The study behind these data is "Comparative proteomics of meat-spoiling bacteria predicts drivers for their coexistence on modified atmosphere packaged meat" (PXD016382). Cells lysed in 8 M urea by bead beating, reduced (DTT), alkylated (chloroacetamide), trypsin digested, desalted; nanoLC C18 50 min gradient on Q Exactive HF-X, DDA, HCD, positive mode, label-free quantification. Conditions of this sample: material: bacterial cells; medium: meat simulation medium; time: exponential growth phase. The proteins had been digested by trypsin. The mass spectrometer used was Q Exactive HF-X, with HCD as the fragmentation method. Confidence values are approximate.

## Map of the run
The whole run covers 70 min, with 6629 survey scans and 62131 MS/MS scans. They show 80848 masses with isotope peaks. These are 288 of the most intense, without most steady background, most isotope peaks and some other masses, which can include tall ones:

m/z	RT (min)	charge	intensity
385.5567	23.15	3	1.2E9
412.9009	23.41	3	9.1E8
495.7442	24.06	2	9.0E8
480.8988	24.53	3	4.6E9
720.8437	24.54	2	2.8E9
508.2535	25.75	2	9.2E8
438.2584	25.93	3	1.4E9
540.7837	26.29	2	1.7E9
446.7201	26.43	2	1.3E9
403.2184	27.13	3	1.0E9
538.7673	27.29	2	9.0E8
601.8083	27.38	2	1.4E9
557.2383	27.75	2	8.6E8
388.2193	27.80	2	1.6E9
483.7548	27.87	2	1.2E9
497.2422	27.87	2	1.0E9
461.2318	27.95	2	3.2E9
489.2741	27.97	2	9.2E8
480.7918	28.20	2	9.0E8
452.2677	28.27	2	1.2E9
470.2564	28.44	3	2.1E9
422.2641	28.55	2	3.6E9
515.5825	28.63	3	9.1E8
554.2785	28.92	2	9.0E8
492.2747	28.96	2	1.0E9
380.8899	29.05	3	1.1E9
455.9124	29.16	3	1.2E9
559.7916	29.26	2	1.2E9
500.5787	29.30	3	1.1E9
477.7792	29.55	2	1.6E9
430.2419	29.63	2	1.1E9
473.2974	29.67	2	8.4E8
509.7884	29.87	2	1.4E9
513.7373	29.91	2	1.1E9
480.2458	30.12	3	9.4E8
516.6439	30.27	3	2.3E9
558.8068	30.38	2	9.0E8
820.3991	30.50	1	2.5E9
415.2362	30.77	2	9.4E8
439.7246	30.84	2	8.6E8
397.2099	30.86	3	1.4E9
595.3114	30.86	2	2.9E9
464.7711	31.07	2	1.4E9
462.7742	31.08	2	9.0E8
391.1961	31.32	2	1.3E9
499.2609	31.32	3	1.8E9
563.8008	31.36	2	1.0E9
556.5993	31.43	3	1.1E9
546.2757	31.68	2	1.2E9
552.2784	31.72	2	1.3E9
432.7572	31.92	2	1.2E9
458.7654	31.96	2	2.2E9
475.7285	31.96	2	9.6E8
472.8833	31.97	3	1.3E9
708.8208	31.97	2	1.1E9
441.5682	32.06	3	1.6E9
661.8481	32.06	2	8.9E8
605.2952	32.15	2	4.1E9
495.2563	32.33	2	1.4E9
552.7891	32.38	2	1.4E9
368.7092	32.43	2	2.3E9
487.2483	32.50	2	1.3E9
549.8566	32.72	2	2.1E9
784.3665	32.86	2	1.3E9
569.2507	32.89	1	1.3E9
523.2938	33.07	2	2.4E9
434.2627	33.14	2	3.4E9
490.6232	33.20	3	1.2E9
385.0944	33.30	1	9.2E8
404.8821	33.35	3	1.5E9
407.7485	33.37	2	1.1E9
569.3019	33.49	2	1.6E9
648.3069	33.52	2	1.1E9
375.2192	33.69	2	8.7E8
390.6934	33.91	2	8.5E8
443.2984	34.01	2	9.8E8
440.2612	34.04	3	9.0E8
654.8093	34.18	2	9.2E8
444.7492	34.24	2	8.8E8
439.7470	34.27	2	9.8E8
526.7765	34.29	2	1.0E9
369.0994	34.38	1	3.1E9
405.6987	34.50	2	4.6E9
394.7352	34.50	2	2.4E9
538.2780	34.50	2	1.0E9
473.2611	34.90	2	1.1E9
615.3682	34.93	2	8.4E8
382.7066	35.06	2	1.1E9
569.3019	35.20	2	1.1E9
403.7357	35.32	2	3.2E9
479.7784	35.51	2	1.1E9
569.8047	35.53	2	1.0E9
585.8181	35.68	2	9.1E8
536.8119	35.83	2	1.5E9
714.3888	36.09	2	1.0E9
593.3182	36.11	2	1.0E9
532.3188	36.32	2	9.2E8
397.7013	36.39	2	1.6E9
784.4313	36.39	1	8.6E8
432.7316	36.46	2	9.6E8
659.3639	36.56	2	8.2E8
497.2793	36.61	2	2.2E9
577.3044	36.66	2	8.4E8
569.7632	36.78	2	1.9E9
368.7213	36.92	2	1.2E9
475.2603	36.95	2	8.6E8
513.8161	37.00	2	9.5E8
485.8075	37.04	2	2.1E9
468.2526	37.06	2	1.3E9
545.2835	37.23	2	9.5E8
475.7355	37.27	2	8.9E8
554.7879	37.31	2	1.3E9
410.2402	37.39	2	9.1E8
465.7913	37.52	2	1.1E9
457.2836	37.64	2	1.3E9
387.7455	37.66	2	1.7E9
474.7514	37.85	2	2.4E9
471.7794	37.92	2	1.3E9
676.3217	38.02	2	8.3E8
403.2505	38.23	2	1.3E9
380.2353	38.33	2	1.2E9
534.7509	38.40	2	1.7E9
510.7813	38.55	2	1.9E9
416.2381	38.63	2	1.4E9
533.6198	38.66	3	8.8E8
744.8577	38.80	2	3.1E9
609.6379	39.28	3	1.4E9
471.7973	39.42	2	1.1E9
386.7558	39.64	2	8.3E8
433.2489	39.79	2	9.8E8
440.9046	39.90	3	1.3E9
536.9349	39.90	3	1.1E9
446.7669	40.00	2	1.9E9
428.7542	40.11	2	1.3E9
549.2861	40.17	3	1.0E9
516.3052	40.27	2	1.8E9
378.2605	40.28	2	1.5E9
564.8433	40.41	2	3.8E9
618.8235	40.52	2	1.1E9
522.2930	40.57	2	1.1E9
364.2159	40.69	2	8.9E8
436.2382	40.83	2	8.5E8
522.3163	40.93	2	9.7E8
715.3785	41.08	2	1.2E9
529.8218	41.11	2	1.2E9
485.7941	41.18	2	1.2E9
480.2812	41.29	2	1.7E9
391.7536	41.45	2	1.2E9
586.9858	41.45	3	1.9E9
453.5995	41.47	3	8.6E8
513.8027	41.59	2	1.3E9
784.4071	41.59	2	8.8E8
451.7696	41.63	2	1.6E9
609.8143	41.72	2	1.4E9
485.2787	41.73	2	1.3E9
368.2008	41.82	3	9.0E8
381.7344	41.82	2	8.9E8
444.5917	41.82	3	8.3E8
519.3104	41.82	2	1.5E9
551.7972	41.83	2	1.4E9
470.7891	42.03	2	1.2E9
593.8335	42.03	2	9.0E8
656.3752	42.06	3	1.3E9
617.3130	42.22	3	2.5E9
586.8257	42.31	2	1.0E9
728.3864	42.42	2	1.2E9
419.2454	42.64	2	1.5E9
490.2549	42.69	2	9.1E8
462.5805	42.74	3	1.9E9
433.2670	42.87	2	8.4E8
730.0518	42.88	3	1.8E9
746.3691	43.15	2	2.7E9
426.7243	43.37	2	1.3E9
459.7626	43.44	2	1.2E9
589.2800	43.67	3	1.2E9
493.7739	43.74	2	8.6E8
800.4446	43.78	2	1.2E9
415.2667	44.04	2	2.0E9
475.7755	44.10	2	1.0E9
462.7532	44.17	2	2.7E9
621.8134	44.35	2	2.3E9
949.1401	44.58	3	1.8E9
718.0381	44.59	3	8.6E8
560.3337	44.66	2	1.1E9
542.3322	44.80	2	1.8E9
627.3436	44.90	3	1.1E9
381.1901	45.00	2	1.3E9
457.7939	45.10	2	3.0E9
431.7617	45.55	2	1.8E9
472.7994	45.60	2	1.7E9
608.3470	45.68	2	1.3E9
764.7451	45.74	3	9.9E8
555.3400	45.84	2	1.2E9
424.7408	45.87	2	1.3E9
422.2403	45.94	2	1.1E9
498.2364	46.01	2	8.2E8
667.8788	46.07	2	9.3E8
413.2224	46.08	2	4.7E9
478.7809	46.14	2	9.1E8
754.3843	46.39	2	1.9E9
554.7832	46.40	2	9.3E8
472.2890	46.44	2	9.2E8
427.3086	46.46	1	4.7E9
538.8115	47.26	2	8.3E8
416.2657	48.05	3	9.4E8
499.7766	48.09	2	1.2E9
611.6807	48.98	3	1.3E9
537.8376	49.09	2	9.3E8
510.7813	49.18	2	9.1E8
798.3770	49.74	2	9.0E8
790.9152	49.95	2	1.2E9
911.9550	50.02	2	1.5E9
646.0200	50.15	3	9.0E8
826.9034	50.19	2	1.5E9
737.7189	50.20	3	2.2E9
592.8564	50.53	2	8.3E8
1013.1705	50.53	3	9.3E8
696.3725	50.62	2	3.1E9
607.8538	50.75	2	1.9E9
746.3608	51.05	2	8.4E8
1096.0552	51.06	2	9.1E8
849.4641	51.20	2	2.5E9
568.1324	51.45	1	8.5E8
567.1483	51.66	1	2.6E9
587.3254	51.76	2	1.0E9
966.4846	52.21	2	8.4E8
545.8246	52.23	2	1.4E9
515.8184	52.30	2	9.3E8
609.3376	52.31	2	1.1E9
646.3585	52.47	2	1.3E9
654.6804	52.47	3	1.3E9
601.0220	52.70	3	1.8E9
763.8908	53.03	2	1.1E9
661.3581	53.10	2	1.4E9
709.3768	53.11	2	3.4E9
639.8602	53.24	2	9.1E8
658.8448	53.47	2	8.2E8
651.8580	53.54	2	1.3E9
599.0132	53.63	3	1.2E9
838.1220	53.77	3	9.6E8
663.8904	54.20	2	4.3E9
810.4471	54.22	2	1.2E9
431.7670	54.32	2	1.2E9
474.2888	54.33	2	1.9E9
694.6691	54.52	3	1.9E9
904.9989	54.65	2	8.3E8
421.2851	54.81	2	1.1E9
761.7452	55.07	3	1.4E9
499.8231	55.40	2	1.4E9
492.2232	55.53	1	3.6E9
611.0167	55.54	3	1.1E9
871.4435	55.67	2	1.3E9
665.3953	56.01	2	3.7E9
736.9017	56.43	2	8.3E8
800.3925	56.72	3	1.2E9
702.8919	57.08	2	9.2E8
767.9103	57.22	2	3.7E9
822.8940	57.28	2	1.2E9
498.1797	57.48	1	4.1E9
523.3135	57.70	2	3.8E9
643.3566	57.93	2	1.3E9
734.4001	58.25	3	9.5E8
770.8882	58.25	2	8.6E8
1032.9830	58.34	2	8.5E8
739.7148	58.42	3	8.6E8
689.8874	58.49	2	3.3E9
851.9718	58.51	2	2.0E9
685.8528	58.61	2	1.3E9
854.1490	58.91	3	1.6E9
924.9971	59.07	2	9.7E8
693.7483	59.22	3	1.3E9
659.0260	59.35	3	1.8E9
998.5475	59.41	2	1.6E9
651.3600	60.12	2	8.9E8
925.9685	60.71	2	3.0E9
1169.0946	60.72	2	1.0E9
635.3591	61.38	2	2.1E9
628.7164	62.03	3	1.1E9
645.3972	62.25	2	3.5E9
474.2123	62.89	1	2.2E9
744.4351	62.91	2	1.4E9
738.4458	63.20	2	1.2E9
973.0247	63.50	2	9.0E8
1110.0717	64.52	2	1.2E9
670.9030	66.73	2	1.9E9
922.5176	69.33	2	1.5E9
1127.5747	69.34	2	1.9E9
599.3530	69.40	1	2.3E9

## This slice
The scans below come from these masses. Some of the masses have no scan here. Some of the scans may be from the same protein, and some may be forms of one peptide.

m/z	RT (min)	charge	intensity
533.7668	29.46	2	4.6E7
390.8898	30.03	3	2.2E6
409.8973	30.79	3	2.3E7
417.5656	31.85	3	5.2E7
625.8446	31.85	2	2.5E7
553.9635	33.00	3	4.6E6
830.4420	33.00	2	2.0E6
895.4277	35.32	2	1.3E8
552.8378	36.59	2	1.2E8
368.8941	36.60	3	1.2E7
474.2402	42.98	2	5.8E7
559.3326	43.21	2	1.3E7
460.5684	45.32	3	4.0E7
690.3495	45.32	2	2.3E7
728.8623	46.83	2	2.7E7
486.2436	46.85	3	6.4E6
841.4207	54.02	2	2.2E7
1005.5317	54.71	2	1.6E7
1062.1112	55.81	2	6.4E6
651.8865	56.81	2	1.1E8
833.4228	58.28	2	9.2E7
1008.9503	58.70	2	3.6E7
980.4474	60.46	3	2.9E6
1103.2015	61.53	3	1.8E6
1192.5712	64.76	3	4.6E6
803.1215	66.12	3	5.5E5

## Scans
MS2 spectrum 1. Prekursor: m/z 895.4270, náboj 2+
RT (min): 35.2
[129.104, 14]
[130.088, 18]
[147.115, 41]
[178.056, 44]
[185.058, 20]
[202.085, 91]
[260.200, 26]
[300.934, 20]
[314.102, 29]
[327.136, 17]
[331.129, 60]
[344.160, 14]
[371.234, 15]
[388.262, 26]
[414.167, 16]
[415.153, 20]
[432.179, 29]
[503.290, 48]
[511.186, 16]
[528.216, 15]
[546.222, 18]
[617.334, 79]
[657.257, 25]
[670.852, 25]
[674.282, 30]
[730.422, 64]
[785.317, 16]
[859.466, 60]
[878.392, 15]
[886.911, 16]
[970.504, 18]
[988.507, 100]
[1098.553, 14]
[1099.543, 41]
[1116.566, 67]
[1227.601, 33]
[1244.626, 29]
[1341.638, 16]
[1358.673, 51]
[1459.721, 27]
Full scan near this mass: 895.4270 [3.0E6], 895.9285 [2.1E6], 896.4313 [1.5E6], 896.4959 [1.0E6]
First choice: SNETNQQEELNDQLK [confident, 99%]
Labelled peaks: y1 = 147.115; y2 = 260.200; y3 = 388.262; y4 = 503.290; y5 = 617.334; y6 = 730.422; y7 = 859.466; y8 = 988.507; y9 = 1116.566; y10 = 1244.626; y11 = 1358.673; y12 = 1459.721; b2 = 202.085; b3 = 331.129; b4 = 432.179; b5 = 546.222; b6 = 674.282; y1-H2O = 129.104; y1-NH3 = 130.088; y3-NH3 = 371.234; y8-H2O = 970.504; y9-H2O = 1098.553; y9-NH3 = 1099.543; y10-NH3 = 1227.601; y11-NH3 = 1341.638; b2-NH3 = 185.058; b3-NH3 = 314.102; b4-H2O = 414.167; b4-NH3 = 415.153; b5-H2O = 528.216; b6-NH3 = 657.257; b7-NH3 = 785.317; p-NH3^2+ = 886.911; TNQ internal = 344.160

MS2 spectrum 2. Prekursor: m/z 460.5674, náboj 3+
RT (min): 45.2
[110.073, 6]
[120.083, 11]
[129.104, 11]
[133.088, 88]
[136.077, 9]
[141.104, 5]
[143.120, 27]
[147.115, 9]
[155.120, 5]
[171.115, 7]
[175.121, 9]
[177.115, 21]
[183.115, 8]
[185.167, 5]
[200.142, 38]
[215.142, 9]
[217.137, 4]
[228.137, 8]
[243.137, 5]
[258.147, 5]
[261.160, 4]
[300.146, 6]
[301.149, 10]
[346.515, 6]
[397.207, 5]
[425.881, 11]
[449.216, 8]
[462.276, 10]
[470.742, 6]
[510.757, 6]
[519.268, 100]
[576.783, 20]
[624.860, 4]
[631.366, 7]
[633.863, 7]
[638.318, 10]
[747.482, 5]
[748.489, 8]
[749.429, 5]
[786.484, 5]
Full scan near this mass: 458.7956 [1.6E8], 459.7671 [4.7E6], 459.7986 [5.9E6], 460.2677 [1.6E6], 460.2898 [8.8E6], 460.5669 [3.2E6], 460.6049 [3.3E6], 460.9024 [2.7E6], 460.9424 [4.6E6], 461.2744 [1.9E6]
First choice: NIDPFGERFER [confident, 99%]
Labelled peaks: y1 = 175.121; y6^2+ = 397.207; y7^2+ = 470.742; y8^2+ = 519.268; y8^3+ = 346.515; y9^2+ = 576.783; b2 = 228.137; y8-NH3^2+ = 510.757; a2 = 200.142; imm F = 120.083

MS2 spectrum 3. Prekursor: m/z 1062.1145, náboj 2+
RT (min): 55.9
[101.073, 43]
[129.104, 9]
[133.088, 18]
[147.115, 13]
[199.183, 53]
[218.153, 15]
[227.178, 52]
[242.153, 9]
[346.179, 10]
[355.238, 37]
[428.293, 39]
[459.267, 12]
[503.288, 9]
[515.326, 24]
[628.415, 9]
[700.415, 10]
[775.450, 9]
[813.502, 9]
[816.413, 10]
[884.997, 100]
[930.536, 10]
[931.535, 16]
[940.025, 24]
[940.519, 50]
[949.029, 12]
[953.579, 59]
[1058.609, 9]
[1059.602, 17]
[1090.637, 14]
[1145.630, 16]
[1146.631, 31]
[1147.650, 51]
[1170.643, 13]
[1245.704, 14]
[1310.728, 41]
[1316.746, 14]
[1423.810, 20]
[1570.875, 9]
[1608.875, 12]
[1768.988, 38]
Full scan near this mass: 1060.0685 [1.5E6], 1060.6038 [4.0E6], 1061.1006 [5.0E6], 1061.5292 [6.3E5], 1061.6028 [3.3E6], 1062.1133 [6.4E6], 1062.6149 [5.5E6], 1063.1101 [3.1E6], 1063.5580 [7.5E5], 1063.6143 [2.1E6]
First choice: LIQPTFIYGHPVEISPLAK [confident, 99%]
Labelled peaks: y1 = 147.115; y2 = 218.153; y4 = 428.293; y5 = 515.326; y6 = 628.415; y9 = 953.579; y10 = 1090.637; y11 = 1147.650; y12 = 1310.728; y13 = 1423.810; y14 = 1570.875; y16 = 1768.988; y16^2+ = 884.997; y17^2+ = 949.029; b2 = 227.178; b3 = 355.238; b6 = 700.415; b7 = 813.502; b10 = 1170.643; y1-H2O = 129.104; y17-H2O^2+ = 940.025; y17-NH3^2+ = 940.519; a2 = 199.183; IQ internal = 242.153; PTF internal = 346.179; PTFI internal = 459.267; imm Q = 101.073

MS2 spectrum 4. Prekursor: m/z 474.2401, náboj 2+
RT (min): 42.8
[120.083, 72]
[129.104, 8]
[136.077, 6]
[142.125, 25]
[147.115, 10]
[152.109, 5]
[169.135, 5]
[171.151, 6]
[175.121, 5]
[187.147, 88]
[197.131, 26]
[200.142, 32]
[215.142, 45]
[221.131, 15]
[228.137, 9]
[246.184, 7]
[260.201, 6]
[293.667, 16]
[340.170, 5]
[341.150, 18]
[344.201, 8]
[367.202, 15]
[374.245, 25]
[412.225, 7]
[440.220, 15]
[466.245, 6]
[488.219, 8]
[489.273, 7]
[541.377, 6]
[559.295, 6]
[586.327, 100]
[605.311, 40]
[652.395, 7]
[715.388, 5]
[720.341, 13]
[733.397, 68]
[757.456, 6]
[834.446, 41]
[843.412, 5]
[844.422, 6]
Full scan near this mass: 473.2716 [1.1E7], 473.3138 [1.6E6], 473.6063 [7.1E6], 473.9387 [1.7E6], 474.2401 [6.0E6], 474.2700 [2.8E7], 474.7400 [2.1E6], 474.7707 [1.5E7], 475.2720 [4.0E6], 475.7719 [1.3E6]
First choice: NIDPFGER [confident, 98%]
Labelled peaks: y1 = 175.121; y5 = 605.311; y6 = 720.341; b2 = 228.137; b4 = 440.220; a2 = 200.142; a4 = 412.225; imm F = 120.083

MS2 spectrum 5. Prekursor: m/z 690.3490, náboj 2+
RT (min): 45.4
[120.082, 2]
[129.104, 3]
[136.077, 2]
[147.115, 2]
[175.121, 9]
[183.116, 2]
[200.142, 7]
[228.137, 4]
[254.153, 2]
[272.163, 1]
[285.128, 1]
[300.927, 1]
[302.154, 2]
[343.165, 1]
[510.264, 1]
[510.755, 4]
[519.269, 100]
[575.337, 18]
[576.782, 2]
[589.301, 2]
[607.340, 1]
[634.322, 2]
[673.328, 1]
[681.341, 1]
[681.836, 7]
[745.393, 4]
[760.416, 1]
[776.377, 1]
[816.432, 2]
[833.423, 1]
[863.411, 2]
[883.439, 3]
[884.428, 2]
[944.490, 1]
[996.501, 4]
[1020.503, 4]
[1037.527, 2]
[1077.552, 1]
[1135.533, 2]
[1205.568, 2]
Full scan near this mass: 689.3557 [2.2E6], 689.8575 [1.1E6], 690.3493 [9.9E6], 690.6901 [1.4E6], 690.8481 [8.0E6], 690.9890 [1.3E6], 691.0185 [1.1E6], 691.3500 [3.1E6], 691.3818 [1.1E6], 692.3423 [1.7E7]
The same neutral mass as scan 2, in a different charge state and at about the same time. Recurring here: that scan's b2, y1, y8^2+ and y9^2+.
First choice: NIDPFGERFER [probable, 90%]
Labelled peaks: y1 = 175.121; y4 = 607.340; y8 = 1037.527; y8^2+ = 519.269; y9^2+ = 576.782; b2 = 228.137; b3 = 343.165; b10 = 1205.568; y6-NH3 = 776.377; y8-NH3 = 1020.503; y8-H2O^2+ = 510.264; y8-NH3^2+ = 510.755; y9-NH3 = 1135.533; a2 = 200.142; p-H2O^2+ = 681.341; p-NH3^2+ = 681.836; PFG internal = 302.154; imm F = 120.082

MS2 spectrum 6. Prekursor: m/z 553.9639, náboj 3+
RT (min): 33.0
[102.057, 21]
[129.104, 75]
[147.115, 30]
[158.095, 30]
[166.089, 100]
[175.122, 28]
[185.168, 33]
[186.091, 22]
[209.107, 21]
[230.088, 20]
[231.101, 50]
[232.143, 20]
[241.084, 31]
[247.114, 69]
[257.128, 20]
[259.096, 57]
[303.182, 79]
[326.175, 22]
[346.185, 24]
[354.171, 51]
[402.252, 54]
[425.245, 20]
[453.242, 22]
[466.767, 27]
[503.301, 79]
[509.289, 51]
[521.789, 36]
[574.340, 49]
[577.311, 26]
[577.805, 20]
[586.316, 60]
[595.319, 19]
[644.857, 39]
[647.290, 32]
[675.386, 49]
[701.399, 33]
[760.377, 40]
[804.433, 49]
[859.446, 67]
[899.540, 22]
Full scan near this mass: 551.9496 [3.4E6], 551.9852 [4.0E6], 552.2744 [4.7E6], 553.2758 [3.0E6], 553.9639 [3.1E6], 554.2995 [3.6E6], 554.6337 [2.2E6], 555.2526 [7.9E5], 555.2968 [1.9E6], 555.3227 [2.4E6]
First choice: EELVEQKETATVAGR [confident, 99%]
Labelled peaks: y1 = 175.122; y2 = 232.143; y3 = 303.182; y4 = 402.252; y5 = 503.301; y6 = 574.340; y7 = 675.386; y8 = 804.433; y9^2+ = 466.767; y11^2+ = 595.319; y12^2+ = 644.857; y13^2+ = 701.399; b2 = 259.096; y1-NH3 = 158.095; y10-H2O^2+ = 521.789; y11-H2O^2+ = 586.316; b2-H2O = 241.084; b3-H2O = 354.171; b4-H2O = 453.242; a1 = 102.057; a2 = 231.101
Likely also present: VM[Oxidation]VIC[Carbamidomethyl]ENPK/2 at m/z 553.28, with y1 = 147.115; b2 = 247.114; b3 = 346.185; y5 = 647.290; y6 = 760.377; y7 = 859.446

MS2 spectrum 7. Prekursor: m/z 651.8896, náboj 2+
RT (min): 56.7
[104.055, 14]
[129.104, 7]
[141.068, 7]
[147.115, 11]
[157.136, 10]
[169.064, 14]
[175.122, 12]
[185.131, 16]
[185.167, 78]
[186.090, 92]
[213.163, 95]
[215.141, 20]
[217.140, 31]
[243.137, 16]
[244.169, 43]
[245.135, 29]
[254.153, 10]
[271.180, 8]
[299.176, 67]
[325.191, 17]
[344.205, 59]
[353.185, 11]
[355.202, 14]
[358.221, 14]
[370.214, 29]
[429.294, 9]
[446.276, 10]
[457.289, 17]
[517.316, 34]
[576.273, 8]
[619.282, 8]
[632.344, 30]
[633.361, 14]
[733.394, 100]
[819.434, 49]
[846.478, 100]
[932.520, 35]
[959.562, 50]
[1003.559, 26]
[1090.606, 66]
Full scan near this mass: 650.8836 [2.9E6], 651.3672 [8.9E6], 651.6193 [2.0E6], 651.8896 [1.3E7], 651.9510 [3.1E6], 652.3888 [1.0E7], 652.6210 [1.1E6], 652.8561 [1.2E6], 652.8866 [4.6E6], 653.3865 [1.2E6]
First choice: LVMLLTDASAIR [probable, 90%]
Labelled peaks: y1 = 175.122; y4 = 446.276; y5 = 517.316; y6 = 632.344; y7 = 733.394; y8 = 846.478; y9 = 959.562; y10 = 1090.606; b2 = 213.163; b3 = 344.205; b4 = 457.289; y2-NH3 = 271.180; a2 = 185.167; a4 = 429.294; AI-CO internal = 157.136; AI internal = 185.131; LT internal = 215.141; ML-CO internal = 217.140; ML internal = 245.135; MLL internal = 358.221; imm M = 104.055

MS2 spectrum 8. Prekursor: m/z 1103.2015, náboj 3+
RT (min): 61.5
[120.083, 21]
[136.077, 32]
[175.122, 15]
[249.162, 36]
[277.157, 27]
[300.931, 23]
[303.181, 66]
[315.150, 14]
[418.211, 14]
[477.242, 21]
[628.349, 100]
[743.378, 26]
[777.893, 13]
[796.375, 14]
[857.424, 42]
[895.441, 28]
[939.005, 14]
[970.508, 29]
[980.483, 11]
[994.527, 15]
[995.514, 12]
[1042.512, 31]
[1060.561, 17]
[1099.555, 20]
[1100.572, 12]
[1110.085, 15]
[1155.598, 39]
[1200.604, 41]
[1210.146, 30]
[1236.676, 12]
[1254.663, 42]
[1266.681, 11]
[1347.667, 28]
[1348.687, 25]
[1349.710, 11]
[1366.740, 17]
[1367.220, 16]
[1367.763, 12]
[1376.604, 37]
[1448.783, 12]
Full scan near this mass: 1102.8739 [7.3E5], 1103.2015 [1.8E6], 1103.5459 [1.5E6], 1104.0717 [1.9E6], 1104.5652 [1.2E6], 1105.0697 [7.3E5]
First choice: FTDRFEVFIVGNEYGNAFTELNDPIDQR at M+1 [possible, 45%] or FTDRFEVFIVGNEYGN[Deamidated]AFTELNDPIDQR [possible, 40%]
Labelled peaks for the first candidate: y1 = 175.122; y2 = 303.181; y3 = 418.211; y5 = 628.349; y6 = 743.378; y7 = 857.424; y8 = 970.508; y9 = 1099.555; y10 = 1200.604; y11 = 1347.667; b6 = 796.375; b7 = 895.441; b8 = 1042.512; b9 = 1155.598; b10 = 1254.663; b13^2+ = 777.893; b17^2+ = 980.483; y8-NH3^2+ = 477.242; imm F = 120.083; imm Y = 136.077

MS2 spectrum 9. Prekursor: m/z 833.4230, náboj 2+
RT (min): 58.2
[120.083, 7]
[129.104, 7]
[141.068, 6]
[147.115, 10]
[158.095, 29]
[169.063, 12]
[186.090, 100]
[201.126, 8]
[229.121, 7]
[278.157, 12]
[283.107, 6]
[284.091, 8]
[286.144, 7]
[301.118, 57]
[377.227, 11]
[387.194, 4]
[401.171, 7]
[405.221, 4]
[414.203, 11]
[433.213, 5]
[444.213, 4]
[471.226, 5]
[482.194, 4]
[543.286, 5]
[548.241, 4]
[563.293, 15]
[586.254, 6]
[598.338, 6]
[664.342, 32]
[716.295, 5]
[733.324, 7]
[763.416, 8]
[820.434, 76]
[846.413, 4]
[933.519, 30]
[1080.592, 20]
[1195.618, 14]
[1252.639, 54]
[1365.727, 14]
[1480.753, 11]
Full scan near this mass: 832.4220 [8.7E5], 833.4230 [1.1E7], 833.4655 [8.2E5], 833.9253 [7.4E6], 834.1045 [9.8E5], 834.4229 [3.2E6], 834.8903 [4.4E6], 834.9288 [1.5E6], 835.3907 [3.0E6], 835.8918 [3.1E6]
First choice: NADLGDFIGVTGEVMK [confident, 99%]
Labelled peaks: y1 = 147.115; y2 = 278.157; y3 = 377.227; y5 = 563.293; y6 = 664.342; y7 = 763.416; y8 = 820.434; y9 = 933.519; y10 = 1080.592; y11 = 1195.618; y12 = 1252.639; y13 = 1365.727; y14 = 1480.753; b2 = 186.090; b3 = 301.118; b4 = 414.203; b5 = 471.226; b6 = 586.254; b7 = 733.324; b8 = 846.413; y1-H2O = 129.104; b2-NH3 = 169.063; b3-H2O = 283.107; b3-NH3 = 284.091; b7-NH3 = 716.295; a2 = 158.095; VT internal = 201.126; DL internal = 229.121; DLG internal = 286.144; VTGE internal = 387.194; DLGD internal = 401.171; LGDF internal = 433.213; imm F = 120.083

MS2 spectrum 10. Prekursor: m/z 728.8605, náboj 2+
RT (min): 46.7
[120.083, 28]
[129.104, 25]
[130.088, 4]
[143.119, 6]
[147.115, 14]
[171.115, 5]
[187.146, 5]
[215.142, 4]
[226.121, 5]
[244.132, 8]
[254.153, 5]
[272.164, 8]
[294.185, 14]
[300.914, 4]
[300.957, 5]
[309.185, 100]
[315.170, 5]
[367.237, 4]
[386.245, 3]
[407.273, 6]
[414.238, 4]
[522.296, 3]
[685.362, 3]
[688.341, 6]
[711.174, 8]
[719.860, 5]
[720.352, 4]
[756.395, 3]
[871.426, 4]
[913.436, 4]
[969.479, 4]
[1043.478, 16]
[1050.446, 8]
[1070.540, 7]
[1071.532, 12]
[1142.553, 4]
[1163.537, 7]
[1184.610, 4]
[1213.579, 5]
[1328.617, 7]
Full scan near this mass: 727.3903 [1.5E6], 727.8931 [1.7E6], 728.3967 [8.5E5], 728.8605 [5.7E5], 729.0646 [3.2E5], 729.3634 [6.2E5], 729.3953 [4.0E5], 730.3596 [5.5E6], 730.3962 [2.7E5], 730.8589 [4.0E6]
First choice: KDAVGDDAYDIFK [confident, 99%]
Labelled peaks: y1 = 147.115; y2 = 294.185; y3 = 407.273; y4 = 522.296; y5 = 685.362; y6 = 756.395; y7 = 871.426; y9 = 1043.478; y10 = 1142.553; y11 = 1213.579; y12 = 1328.617; b2 = 244.132; b3 = 315.170; b4 = 414.238; b10 = 1050.446; b11 = 1163.537; y1-H2O = 129.104; y1-NH3 = 130.088; b2-H2O = 226.121; a4 = 386.245; p-H2O^2+ = 719.860; p-NH3^2+ = 720.352; AV-CO internal = 143.119; AV internal = 171.115; imm F = 120.083

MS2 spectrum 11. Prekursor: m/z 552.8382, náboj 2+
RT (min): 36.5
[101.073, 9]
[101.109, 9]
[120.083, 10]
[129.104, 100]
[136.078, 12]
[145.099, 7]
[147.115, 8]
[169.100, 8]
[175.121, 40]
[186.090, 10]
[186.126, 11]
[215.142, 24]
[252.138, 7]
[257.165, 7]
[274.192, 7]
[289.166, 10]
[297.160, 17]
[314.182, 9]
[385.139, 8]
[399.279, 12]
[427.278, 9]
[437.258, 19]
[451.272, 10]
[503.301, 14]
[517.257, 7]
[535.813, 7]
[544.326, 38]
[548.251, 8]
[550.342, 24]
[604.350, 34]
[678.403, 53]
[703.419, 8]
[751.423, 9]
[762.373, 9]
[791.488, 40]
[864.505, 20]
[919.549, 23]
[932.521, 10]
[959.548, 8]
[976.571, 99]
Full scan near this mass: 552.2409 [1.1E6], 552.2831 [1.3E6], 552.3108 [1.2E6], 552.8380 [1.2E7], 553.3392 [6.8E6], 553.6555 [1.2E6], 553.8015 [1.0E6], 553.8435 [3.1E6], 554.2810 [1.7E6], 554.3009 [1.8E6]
First choice: KGQIQIYVR [confident, 99%]
Labelled peaks: y1 = 175.121; y2 = 274.192; y3 = 437.258; y4 = 550.342; y5 = 678.403; y6 = 791.488; y7 = 919.549; y8 = 976.571; b2 = 186.126; y2-NH3 = 257.165; y8-NH3 = 959.548; b2-NH3 = 169.100; b3-NH3 = 297.160; a1 = 101.109; p-NH3^2+ = 544.326; GQ internal = 186.090; imm Q = 101.073; imm Y = 136.078

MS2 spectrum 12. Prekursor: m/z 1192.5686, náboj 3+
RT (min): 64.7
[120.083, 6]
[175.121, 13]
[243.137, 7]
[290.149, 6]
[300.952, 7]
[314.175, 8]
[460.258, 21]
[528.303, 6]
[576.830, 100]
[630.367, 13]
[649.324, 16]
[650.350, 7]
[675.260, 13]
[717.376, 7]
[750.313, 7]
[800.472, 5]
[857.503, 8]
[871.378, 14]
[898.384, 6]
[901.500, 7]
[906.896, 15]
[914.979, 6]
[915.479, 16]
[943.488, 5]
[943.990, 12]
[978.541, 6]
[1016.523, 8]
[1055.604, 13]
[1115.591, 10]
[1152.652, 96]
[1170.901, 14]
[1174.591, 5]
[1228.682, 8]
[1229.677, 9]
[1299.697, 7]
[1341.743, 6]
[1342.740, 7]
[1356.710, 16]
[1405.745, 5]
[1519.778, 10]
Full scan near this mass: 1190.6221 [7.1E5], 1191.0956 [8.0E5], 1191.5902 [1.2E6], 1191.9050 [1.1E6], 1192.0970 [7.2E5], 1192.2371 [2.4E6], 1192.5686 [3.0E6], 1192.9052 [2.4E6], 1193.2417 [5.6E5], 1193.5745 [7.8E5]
First choice: AGGNDEAHQLDEDFLEALEYGM[Oxidation]PPTGGLGIGIDR at M+2 [probable, 90%]
Labelled peaks: y1 = 175.121; y2 = 290.149; y4 = 460.258; y6 = 630.367; y8 = 800.472; y9 = 857.503; y11 = 1055.604; y11^2+ = 528.303; y12 = 1152.652; y12^2+ = 576.830; y13 = 1299.697; y13^2+ = 650.350; y14 = 1356.710; y15 = 1519.778; b14^2+ = 750.313; b16^2+ = 871.378; b17^2+ = 906.896; b17-NH3^2+ = 898.384; LE internal = 243.137; LEA internal = 314.175; imm F = 120.083

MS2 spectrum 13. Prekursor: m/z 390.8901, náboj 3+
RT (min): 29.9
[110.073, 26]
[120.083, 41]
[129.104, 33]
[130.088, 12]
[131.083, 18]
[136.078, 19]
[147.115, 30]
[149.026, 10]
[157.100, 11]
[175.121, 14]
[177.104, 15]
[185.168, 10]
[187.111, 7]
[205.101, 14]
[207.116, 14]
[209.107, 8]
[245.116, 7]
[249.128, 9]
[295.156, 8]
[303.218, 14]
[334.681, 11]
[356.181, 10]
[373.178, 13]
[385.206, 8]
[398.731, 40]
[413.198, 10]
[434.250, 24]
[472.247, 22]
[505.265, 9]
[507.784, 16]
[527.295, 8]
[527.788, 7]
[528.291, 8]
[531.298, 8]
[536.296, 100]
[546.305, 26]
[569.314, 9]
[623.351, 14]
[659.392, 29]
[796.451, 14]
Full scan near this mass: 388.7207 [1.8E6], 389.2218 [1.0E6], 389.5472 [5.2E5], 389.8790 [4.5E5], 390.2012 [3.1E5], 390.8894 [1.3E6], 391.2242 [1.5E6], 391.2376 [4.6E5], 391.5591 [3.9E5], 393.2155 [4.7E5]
First choice: VGFAHLQDRK [confident, 99%]
Labelled peaks: y1 = 147.115; y2 = 303.218; y4 = 546.305; y5 = 659.392; y6 = 796.451; y6^2+ = 398.731; y7^2+ = 434.250; y8^2+ = 507.784; y9^2+ = 536.296; b2 = 157.100; y1-NH3 = 130.088; y4-H2O = 528.291; y9-H2O^2+ = 527.295; y9-NH3^2+ = 527.788; a2 = 129.104; GF-CO internal = 177.104; GF internal = 205.101; AH internal = 209.107; GFAH internal = 413.198; imm H = 110.073; imm F = 120.083

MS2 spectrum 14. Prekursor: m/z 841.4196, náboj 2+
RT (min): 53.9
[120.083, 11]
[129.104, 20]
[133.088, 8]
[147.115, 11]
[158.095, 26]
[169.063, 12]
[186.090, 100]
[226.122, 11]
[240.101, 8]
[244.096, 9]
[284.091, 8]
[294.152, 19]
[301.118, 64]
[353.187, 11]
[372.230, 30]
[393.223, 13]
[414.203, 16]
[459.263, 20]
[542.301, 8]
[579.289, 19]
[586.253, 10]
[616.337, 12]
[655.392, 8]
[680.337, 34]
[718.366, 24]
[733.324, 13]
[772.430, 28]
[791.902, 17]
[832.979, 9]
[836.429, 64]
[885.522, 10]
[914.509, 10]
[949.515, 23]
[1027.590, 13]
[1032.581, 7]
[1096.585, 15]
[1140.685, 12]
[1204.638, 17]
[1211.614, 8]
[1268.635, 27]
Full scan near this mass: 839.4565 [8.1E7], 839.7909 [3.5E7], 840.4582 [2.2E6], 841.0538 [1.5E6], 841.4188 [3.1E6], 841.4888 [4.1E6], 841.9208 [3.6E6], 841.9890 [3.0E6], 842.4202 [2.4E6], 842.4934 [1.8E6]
Compared with scan 9, this peptide measures about 15.99 Da heavier. Shared peaks include scan 9's b2, b3, b4, b6, b7 and y1. Moved by the same mass: scan 9's y2 to 294.152, y3 to 393.223, y5 to 579.289, y6 to 680.337, y8 to 836.429.
First choice: NADLGDFIGVTGEVM[Oxidation]K [confident, 99%]
Labelled peaks: y1 = 147.115; y2 = 294.152; y3 = 393.223; y5 = 579.289; y6 = 680.337; y8 = 836.429; y9 = 949.515; y10 = 1096.585; y11 = 1211.614; y12 = 1268.635; b2 = 186.090; b3 = 301.118; b4 = 414.203; b6 = 586.253; b7 = 733.324; y1-H2O = 129.104; y6-CH4SO = 616.337; y8-CH4SO = 772.430; y10-CH4SO = 1032.581; y12-CH4SO = 1204.638; b2-NH3 = 169.063; b3-NH3 = 284.091; a2 = 158.095; imm F = 120.083
Likely also present: KNDALLLDNIISPQK/2 at m/z 841.49, with y3 = 372.230; y4 = 459.263; b5 = 542.301; y8 = 914.509; y9 = 1027.590

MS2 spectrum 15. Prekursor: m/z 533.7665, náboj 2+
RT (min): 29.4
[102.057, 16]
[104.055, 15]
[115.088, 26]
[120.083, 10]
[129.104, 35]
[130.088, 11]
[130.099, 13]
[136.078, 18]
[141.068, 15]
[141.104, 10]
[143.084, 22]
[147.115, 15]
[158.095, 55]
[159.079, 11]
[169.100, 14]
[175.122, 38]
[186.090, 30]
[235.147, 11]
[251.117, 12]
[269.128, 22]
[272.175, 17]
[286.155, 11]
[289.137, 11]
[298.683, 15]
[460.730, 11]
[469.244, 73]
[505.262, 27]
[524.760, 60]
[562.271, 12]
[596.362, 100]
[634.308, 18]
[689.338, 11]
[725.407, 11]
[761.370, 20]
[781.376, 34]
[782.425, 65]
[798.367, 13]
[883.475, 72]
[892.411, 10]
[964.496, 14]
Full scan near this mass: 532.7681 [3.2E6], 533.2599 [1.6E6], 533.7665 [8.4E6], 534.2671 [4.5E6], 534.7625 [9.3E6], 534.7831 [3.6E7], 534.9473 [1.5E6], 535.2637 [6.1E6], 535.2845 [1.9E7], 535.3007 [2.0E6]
First choice: ERFEAQMR [confident, 99%]
Labelled peaks: y1 = 175.122; y4 = 505.262; y5 = 634.308; y6 = 781.376; y7^2+ = 469.244; b2 = 286.155; b4 = 562.271; b6 = 761.370; b7 = 892.411; y1-NH3 = 158.095; y2-NH3 = 289.137; y7-NH3^2+ = 460.730; b2-NH3 = 269.128; a1 = 102.057; p-H2O^2+ = 524.760; imm M = 104.055; imm F = 120.083

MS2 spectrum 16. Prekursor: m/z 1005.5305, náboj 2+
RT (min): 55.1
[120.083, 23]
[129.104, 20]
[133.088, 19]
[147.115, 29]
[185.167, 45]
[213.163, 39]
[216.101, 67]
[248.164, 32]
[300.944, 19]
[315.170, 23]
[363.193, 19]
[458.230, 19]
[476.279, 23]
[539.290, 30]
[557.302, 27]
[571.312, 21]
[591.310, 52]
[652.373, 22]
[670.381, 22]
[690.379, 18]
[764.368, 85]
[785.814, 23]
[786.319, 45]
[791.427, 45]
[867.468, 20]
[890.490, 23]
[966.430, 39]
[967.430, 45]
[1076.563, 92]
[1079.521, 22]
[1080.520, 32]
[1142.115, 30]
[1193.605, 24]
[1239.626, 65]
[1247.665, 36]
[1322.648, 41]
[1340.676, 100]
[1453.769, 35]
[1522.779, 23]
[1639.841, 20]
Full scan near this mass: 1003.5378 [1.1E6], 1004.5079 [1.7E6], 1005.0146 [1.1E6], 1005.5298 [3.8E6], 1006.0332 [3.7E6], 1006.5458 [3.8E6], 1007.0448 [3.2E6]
First choice: VLGTGEITYGEVTVDLDTK [confident, 99%]
Labelled peaks: y1 = 147.115; y2 = 248.164; y3 = 363.193; y4 = 476.279; y5 = 591.310; y6 = 690.379; y7 = 791.427; y8 = 890.490; y10 = 1076.563; y11 = 1239.626; y12 = 1340.676; y13 = 1453.769; y15 = 1639.841; b2 = 213.163; b6 = 557.302; b7 = 670.381; y1-H2O = 129.104; b6-H2O = 539.290; b7-H2O = 652.373; a2 = 185.167; GTG internal = 216.101

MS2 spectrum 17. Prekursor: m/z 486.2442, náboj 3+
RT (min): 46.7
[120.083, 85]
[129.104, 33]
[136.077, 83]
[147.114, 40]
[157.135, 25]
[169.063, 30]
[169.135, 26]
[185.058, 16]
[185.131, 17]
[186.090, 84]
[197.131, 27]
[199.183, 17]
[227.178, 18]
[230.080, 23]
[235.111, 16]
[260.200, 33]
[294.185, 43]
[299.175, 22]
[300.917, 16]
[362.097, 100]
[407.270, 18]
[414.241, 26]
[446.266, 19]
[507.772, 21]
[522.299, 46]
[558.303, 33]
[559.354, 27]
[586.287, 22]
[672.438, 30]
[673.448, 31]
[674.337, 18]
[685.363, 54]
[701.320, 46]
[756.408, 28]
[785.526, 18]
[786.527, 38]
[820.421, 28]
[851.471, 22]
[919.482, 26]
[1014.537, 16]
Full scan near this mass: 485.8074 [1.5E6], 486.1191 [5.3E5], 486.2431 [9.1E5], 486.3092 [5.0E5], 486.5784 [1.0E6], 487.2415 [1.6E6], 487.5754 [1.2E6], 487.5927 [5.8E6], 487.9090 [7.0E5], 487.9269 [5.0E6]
The same neutral mass as scan 10, at another charge and at about the same time. Shared peaks include that scan's b4, y1, y2, y3, y4, y5 and y6.
First choice: KDAVGDDAYDIFK [confident, 99%]
Labelled peaks: y1 = 147.114; y2 = 294.185; y3 = 407.270; y4 = 522.299; y5 = 685.363; y6 = 756.408; b4 = 414.241; b6 = 586.287; b7 = 701.320; y1-H2O = 129.104; imm F = 120.083; imm Y = 136.077
Likely also present: GQIIIGELK/2 at m/z 485.81, with b2 = 186.090; y2 = 260.200; b3 = 299.175; y4 = 446.266; y5 = 559.354; y6 = 672.438; y7 = 785.526

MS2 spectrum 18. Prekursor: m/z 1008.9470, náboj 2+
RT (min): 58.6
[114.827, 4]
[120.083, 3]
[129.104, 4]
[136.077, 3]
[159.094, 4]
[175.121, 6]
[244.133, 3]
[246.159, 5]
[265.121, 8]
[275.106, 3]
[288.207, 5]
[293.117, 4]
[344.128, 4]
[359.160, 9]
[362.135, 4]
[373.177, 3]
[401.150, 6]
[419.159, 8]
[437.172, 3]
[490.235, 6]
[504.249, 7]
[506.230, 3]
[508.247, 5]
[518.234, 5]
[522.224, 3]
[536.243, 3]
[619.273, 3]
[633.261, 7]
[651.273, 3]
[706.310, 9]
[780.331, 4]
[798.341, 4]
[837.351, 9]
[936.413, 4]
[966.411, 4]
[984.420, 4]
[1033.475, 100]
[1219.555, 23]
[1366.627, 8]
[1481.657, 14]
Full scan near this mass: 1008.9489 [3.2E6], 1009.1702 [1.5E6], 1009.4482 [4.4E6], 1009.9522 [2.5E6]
First choice: EYSGVDFWPVMSDEEAR [confident, 99%]
Labelled peaks: y1 = 175.121; y2 = 246.159; y4 = 504.249; y5 = 619.273; y6 = 706.310; y7 = 837.351; y8 = 936.413; y9 = 1033.475; y10 = 1219.555; y11 = 1366.627; y12 = 1481.657; b2 = 293.117; b4 = 437.172; b5 = 536.243; b6 = 651.273; b7 = 798.341; b8 = 984.420; b2-H2O = 275.106; b3-H2O = 362.135; b4-H2O = 419.159; b5-H2O = 518.234; b6-H2O = 633.261; b7-H2O = 780.331; b8-H2O = 966.411; a2 = 265.121; a5 = 508.247; SGV internal = 244.133; SGVD internal = 359.160; imm F = 120.083; imm Y = 136.077; imm W = 159.094

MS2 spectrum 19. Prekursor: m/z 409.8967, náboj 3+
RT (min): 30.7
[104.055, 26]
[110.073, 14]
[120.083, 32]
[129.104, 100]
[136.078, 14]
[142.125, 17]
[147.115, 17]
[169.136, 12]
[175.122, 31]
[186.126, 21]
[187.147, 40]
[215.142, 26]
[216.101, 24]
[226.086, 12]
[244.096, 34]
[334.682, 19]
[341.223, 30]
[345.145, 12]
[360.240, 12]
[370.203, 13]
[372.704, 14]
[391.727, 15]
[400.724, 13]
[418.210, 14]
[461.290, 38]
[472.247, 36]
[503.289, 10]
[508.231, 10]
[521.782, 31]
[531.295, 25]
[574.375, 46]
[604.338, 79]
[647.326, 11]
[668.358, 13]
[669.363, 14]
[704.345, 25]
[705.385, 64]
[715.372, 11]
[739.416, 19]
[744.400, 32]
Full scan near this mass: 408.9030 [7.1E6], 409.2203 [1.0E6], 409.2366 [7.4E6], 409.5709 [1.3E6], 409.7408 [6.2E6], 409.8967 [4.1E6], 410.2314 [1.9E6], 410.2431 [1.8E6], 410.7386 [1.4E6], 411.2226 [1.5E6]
First choice: GKVGFAHLQDR [likely, 70%] or GKVGFAHIQDR [unlikely, 30%]
Labelled peaks for the first candidate: y1 = 175.122; y3 = 418.210; y4 = 531.295; y5 = 668.358; y5^2+ = 334.682; y6^2+ = 370.203; y8^2+ = 472.247; y9^2+ = 521.782; b2 = 186.126; imm H = 110.073; imm F = 120.083

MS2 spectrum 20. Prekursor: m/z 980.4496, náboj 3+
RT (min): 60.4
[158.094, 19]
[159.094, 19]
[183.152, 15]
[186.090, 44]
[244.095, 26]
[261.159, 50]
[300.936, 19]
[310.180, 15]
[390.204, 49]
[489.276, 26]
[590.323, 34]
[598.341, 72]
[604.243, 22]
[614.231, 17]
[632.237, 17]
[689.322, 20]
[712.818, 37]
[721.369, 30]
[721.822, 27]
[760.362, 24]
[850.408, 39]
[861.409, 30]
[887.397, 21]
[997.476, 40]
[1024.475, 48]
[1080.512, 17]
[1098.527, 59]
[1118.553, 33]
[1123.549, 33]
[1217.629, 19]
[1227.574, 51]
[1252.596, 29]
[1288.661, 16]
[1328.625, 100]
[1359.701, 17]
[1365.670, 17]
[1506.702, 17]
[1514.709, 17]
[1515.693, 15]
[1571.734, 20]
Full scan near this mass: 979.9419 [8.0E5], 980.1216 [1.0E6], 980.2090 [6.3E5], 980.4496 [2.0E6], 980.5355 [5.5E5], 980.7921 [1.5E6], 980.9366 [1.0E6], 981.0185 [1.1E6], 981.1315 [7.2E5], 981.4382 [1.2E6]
First choice: NEGVDTTHNPEFTMLEVYTAYTDYK at M+1 [possible, 60%] or NEGVDTTHN[Deamidated]PEFTMLEVYTAYTDYK [unlikely, 30%]
Labelled peaks for the first candidate: y2 = 310.180; y5 = 689.322; y6 = 760.362; y7 = 861.409; y8 = 1024.475; y9 = 1123.549; y10 = 1252.596; y11 = 1365.670; b2 = 244.095; b13^2+ = 721.822; b13-H2O^2+ = 712.818

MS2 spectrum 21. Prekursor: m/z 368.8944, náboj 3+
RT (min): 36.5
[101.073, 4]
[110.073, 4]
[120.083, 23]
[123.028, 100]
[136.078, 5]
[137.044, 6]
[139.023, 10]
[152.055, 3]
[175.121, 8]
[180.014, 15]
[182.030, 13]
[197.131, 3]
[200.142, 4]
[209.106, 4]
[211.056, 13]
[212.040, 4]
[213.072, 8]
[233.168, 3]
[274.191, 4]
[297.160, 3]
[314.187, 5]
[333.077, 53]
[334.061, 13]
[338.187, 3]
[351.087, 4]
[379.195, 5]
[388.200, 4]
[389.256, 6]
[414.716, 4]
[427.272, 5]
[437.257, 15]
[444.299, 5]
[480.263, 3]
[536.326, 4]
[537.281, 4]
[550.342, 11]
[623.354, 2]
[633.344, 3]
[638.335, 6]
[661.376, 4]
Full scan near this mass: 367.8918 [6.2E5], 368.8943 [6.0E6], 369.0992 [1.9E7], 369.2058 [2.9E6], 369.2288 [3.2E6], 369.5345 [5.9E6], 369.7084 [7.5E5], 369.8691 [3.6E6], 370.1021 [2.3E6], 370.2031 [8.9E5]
Same neutral mass as scan 11, at another charge and at about the same time. Recurring here: that scan's y1, y2, y3 and y4.
First choice: KGQIQIYVR [confident, 99%]
Labelled peaks: y1 = 175.121; y2 = 274.191; y3 = 437.257; y4 = 550.342; b3 = 314.187; b4 = 427.272; y5-NH3 = 661.376; b3-NH3 = 297.160; imm Q = 101.073; imm Y = 136.078

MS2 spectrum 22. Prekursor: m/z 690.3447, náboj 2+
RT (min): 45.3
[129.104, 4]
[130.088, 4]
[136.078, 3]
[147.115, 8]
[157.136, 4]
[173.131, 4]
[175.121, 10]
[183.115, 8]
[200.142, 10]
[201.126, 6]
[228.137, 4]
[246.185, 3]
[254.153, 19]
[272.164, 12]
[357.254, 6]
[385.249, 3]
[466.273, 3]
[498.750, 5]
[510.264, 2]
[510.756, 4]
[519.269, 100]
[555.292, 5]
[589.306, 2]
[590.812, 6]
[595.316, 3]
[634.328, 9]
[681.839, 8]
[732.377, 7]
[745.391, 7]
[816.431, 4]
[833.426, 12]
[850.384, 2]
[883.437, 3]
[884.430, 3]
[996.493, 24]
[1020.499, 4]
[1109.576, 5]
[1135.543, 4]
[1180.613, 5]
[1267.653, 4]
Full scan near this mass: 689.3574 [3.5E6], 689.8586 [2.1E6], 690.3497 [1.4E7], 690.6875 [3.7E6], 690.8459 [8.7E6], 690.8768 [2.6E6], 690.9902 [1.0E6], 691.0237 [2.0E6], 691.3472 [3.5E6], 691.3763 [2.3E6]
Same neutral mass as scan 2, in a different charge state and at about the same time. The peaks in common include scan 2's b2, y1 and y8^2+.
First choice: NIDPFGERFER [possible, 60%]
Labelled peaks: y1 = 175.121; y8^2+ = 519.269; b2 = 228.137; y8-NH3 = 1020.499; y8-H2O^2+ = 510.264; y8-NH3^2+ = 510.756; a2 = 200.142; p-NH3^2+ = 681.839

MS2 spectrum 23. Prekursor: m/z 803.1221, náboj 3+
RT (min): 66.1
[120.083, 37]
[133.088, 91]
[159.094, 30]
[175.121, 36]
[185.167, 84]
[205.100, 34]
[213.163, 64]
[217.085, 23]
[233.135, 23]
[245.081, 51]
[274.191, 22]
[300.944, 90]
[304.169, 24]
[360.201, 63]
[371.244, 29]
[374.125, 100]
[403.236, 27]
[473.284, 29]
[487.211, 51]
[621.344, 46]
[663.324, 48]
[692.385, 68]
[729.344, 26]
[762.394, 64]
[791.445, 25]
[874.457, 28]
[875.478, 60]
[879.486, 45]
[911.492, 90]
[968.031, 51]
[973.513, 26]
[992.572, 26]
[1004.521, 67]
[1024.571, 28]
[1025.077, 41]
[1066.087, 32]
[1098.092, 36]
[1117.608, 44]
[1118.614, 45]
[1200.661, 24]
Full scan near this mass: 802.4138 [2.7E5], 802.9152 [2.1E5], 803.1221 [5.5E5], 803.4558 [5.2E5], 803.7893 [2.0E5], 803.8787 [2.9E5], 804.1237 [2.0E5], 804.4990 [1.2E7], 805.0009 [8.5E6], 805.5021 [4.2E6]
First choice: LVM[Oxidation]LLTDASAIRDVLLFPTM[Oxidation]R [probable, 90%]
Labelled peaks: y1 = 175.121; y8 = 992.572; y16^2+ = 911.492; y17^2+ = 968.031; y18^2+ = 1024.571; y19^2+ = 1098.092; b2 = 213.163; b3 = 360.201; b4 = 473.284; y16-CH4SO^2+ = 879.486; a2 = 185.167; imm F = 120.083; y18^2+ 13C = 1025.077

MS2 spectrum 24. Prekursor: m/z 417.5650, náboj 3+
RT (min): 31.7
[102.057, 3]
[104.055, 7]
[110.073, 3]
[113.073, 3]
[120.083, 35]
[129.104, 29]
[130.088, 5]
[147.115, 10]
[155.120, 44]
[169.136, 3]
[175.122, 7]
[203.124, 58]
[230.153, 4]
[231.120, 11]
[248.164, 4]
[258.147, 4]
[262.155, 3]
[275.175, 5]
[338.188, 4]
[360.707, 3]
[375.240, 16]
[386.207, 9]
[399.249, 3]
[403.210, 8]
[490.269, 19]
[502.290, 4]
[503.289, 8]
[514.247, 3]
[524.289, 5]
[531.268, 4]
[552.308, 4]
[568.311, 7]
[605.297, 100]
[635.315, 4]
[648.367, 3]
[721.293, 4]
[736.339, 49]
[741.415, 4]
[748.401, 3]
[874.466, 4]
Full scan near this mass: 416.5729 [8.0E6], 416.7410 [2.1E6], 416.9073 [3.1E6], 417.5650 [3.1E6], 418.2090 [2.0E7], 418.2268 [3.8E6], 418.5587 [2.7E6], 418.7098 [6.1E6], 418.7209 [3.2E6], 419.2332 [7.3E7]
First choice: FTKEELVEQK [confident, 99%]
Labelled peaks: y1 = 147.115; y2 = 275.175; y4 = 503.289; y7 = 874.466; y9^2+ = 552.308; b5 = 635.315; b6 = 748.401; y1-H2O = 129.104; y1-NH3 = 130.088; y2-NH3 = 258.147; y3-H2O = 386.207; b2-H2O = 231.120; imm E = 102.057; imm F = 120.083

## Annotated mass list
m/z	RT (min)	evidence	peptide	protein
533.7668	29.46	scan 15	ERFEAQMR	lysS
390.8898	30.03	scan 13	VGFAHLQDRK	lysS
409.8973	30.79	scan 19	GKVGFAHLQDR (I or L uncertain)	lysS
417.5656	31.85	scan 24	FTKEELVEQK	lysS
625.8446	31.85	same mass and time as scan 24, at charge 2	FTKEELVEQK	lysS
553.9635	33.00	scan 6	EELVEQKETATVAGR	lysS
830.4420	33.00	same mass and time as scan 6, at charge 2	EELVEQKETATVAGR	lysS
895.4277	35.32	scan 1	SNETNQQEELNDQLK	lysS
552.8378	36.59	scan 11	KGQIQIYVR	lysS
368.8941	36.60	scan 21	KGQIQIYVR	lysS
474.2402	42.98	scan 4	NIDPFGER	lysS
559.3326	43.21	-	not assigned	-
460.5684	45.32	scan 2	NIDPFGERFER	lysS
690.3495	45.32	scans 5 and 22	NIDPFGERFER	lysS
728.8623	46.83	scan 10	KDAVGDDAYDIFK	lysS
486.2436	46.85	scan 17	KDAVGDDAYDIFK	lysS
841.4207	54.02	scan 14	NADLGDFIGVTGEVM[Oxidation]K	lysS
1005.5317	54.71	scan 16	VLGTGEITYGEVTVDLDTK	lysS
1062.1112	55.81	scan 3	LIQPTFIYGHPVEISPLAK	lysS
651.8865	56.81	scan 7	LVMLLTDASAIR	lysS
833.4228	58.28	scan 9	NADLGDFIGVTGEVMK	lysS
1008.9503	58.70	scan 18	EYSGVDFWPVMSDEEAR	lysS
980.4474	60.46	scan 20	NEGVDTTHNPEFTMLEVYTAYTDYK at M+1 (uncertain)	lysS
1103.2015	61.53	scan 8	FTDRFEVFIVGNEYGNAFTELNDPIDQR at M+1 (uncertain)	lysS
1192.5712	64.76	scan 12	AGGNDEAHQLDEDFLEALEYGM[Oxidation]PPTGGLGIGIDR at M+2	lysS
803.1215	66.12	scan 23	LVM[Oxidation]LLTDASAIRDVLLFPTM[Oxidation]R	lysS

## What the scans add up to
- Scans 1, 2, 3, 4, 5, 6, 7, 8, 9, 10, 11, 12, 13, 14, 15, 16, 17, 18, 19, 20, 21, 23 and 24: 19 peptides of Lysine--tRNA ligase (lysS, A0AAW9K339). These scans cover residues 2-16, 29-39, 53-70, 78-126, 260-284, 301-319, 331-347, 379-397, 405-440 and 443-497 of its 499 residues. Scan 22 may belong here too.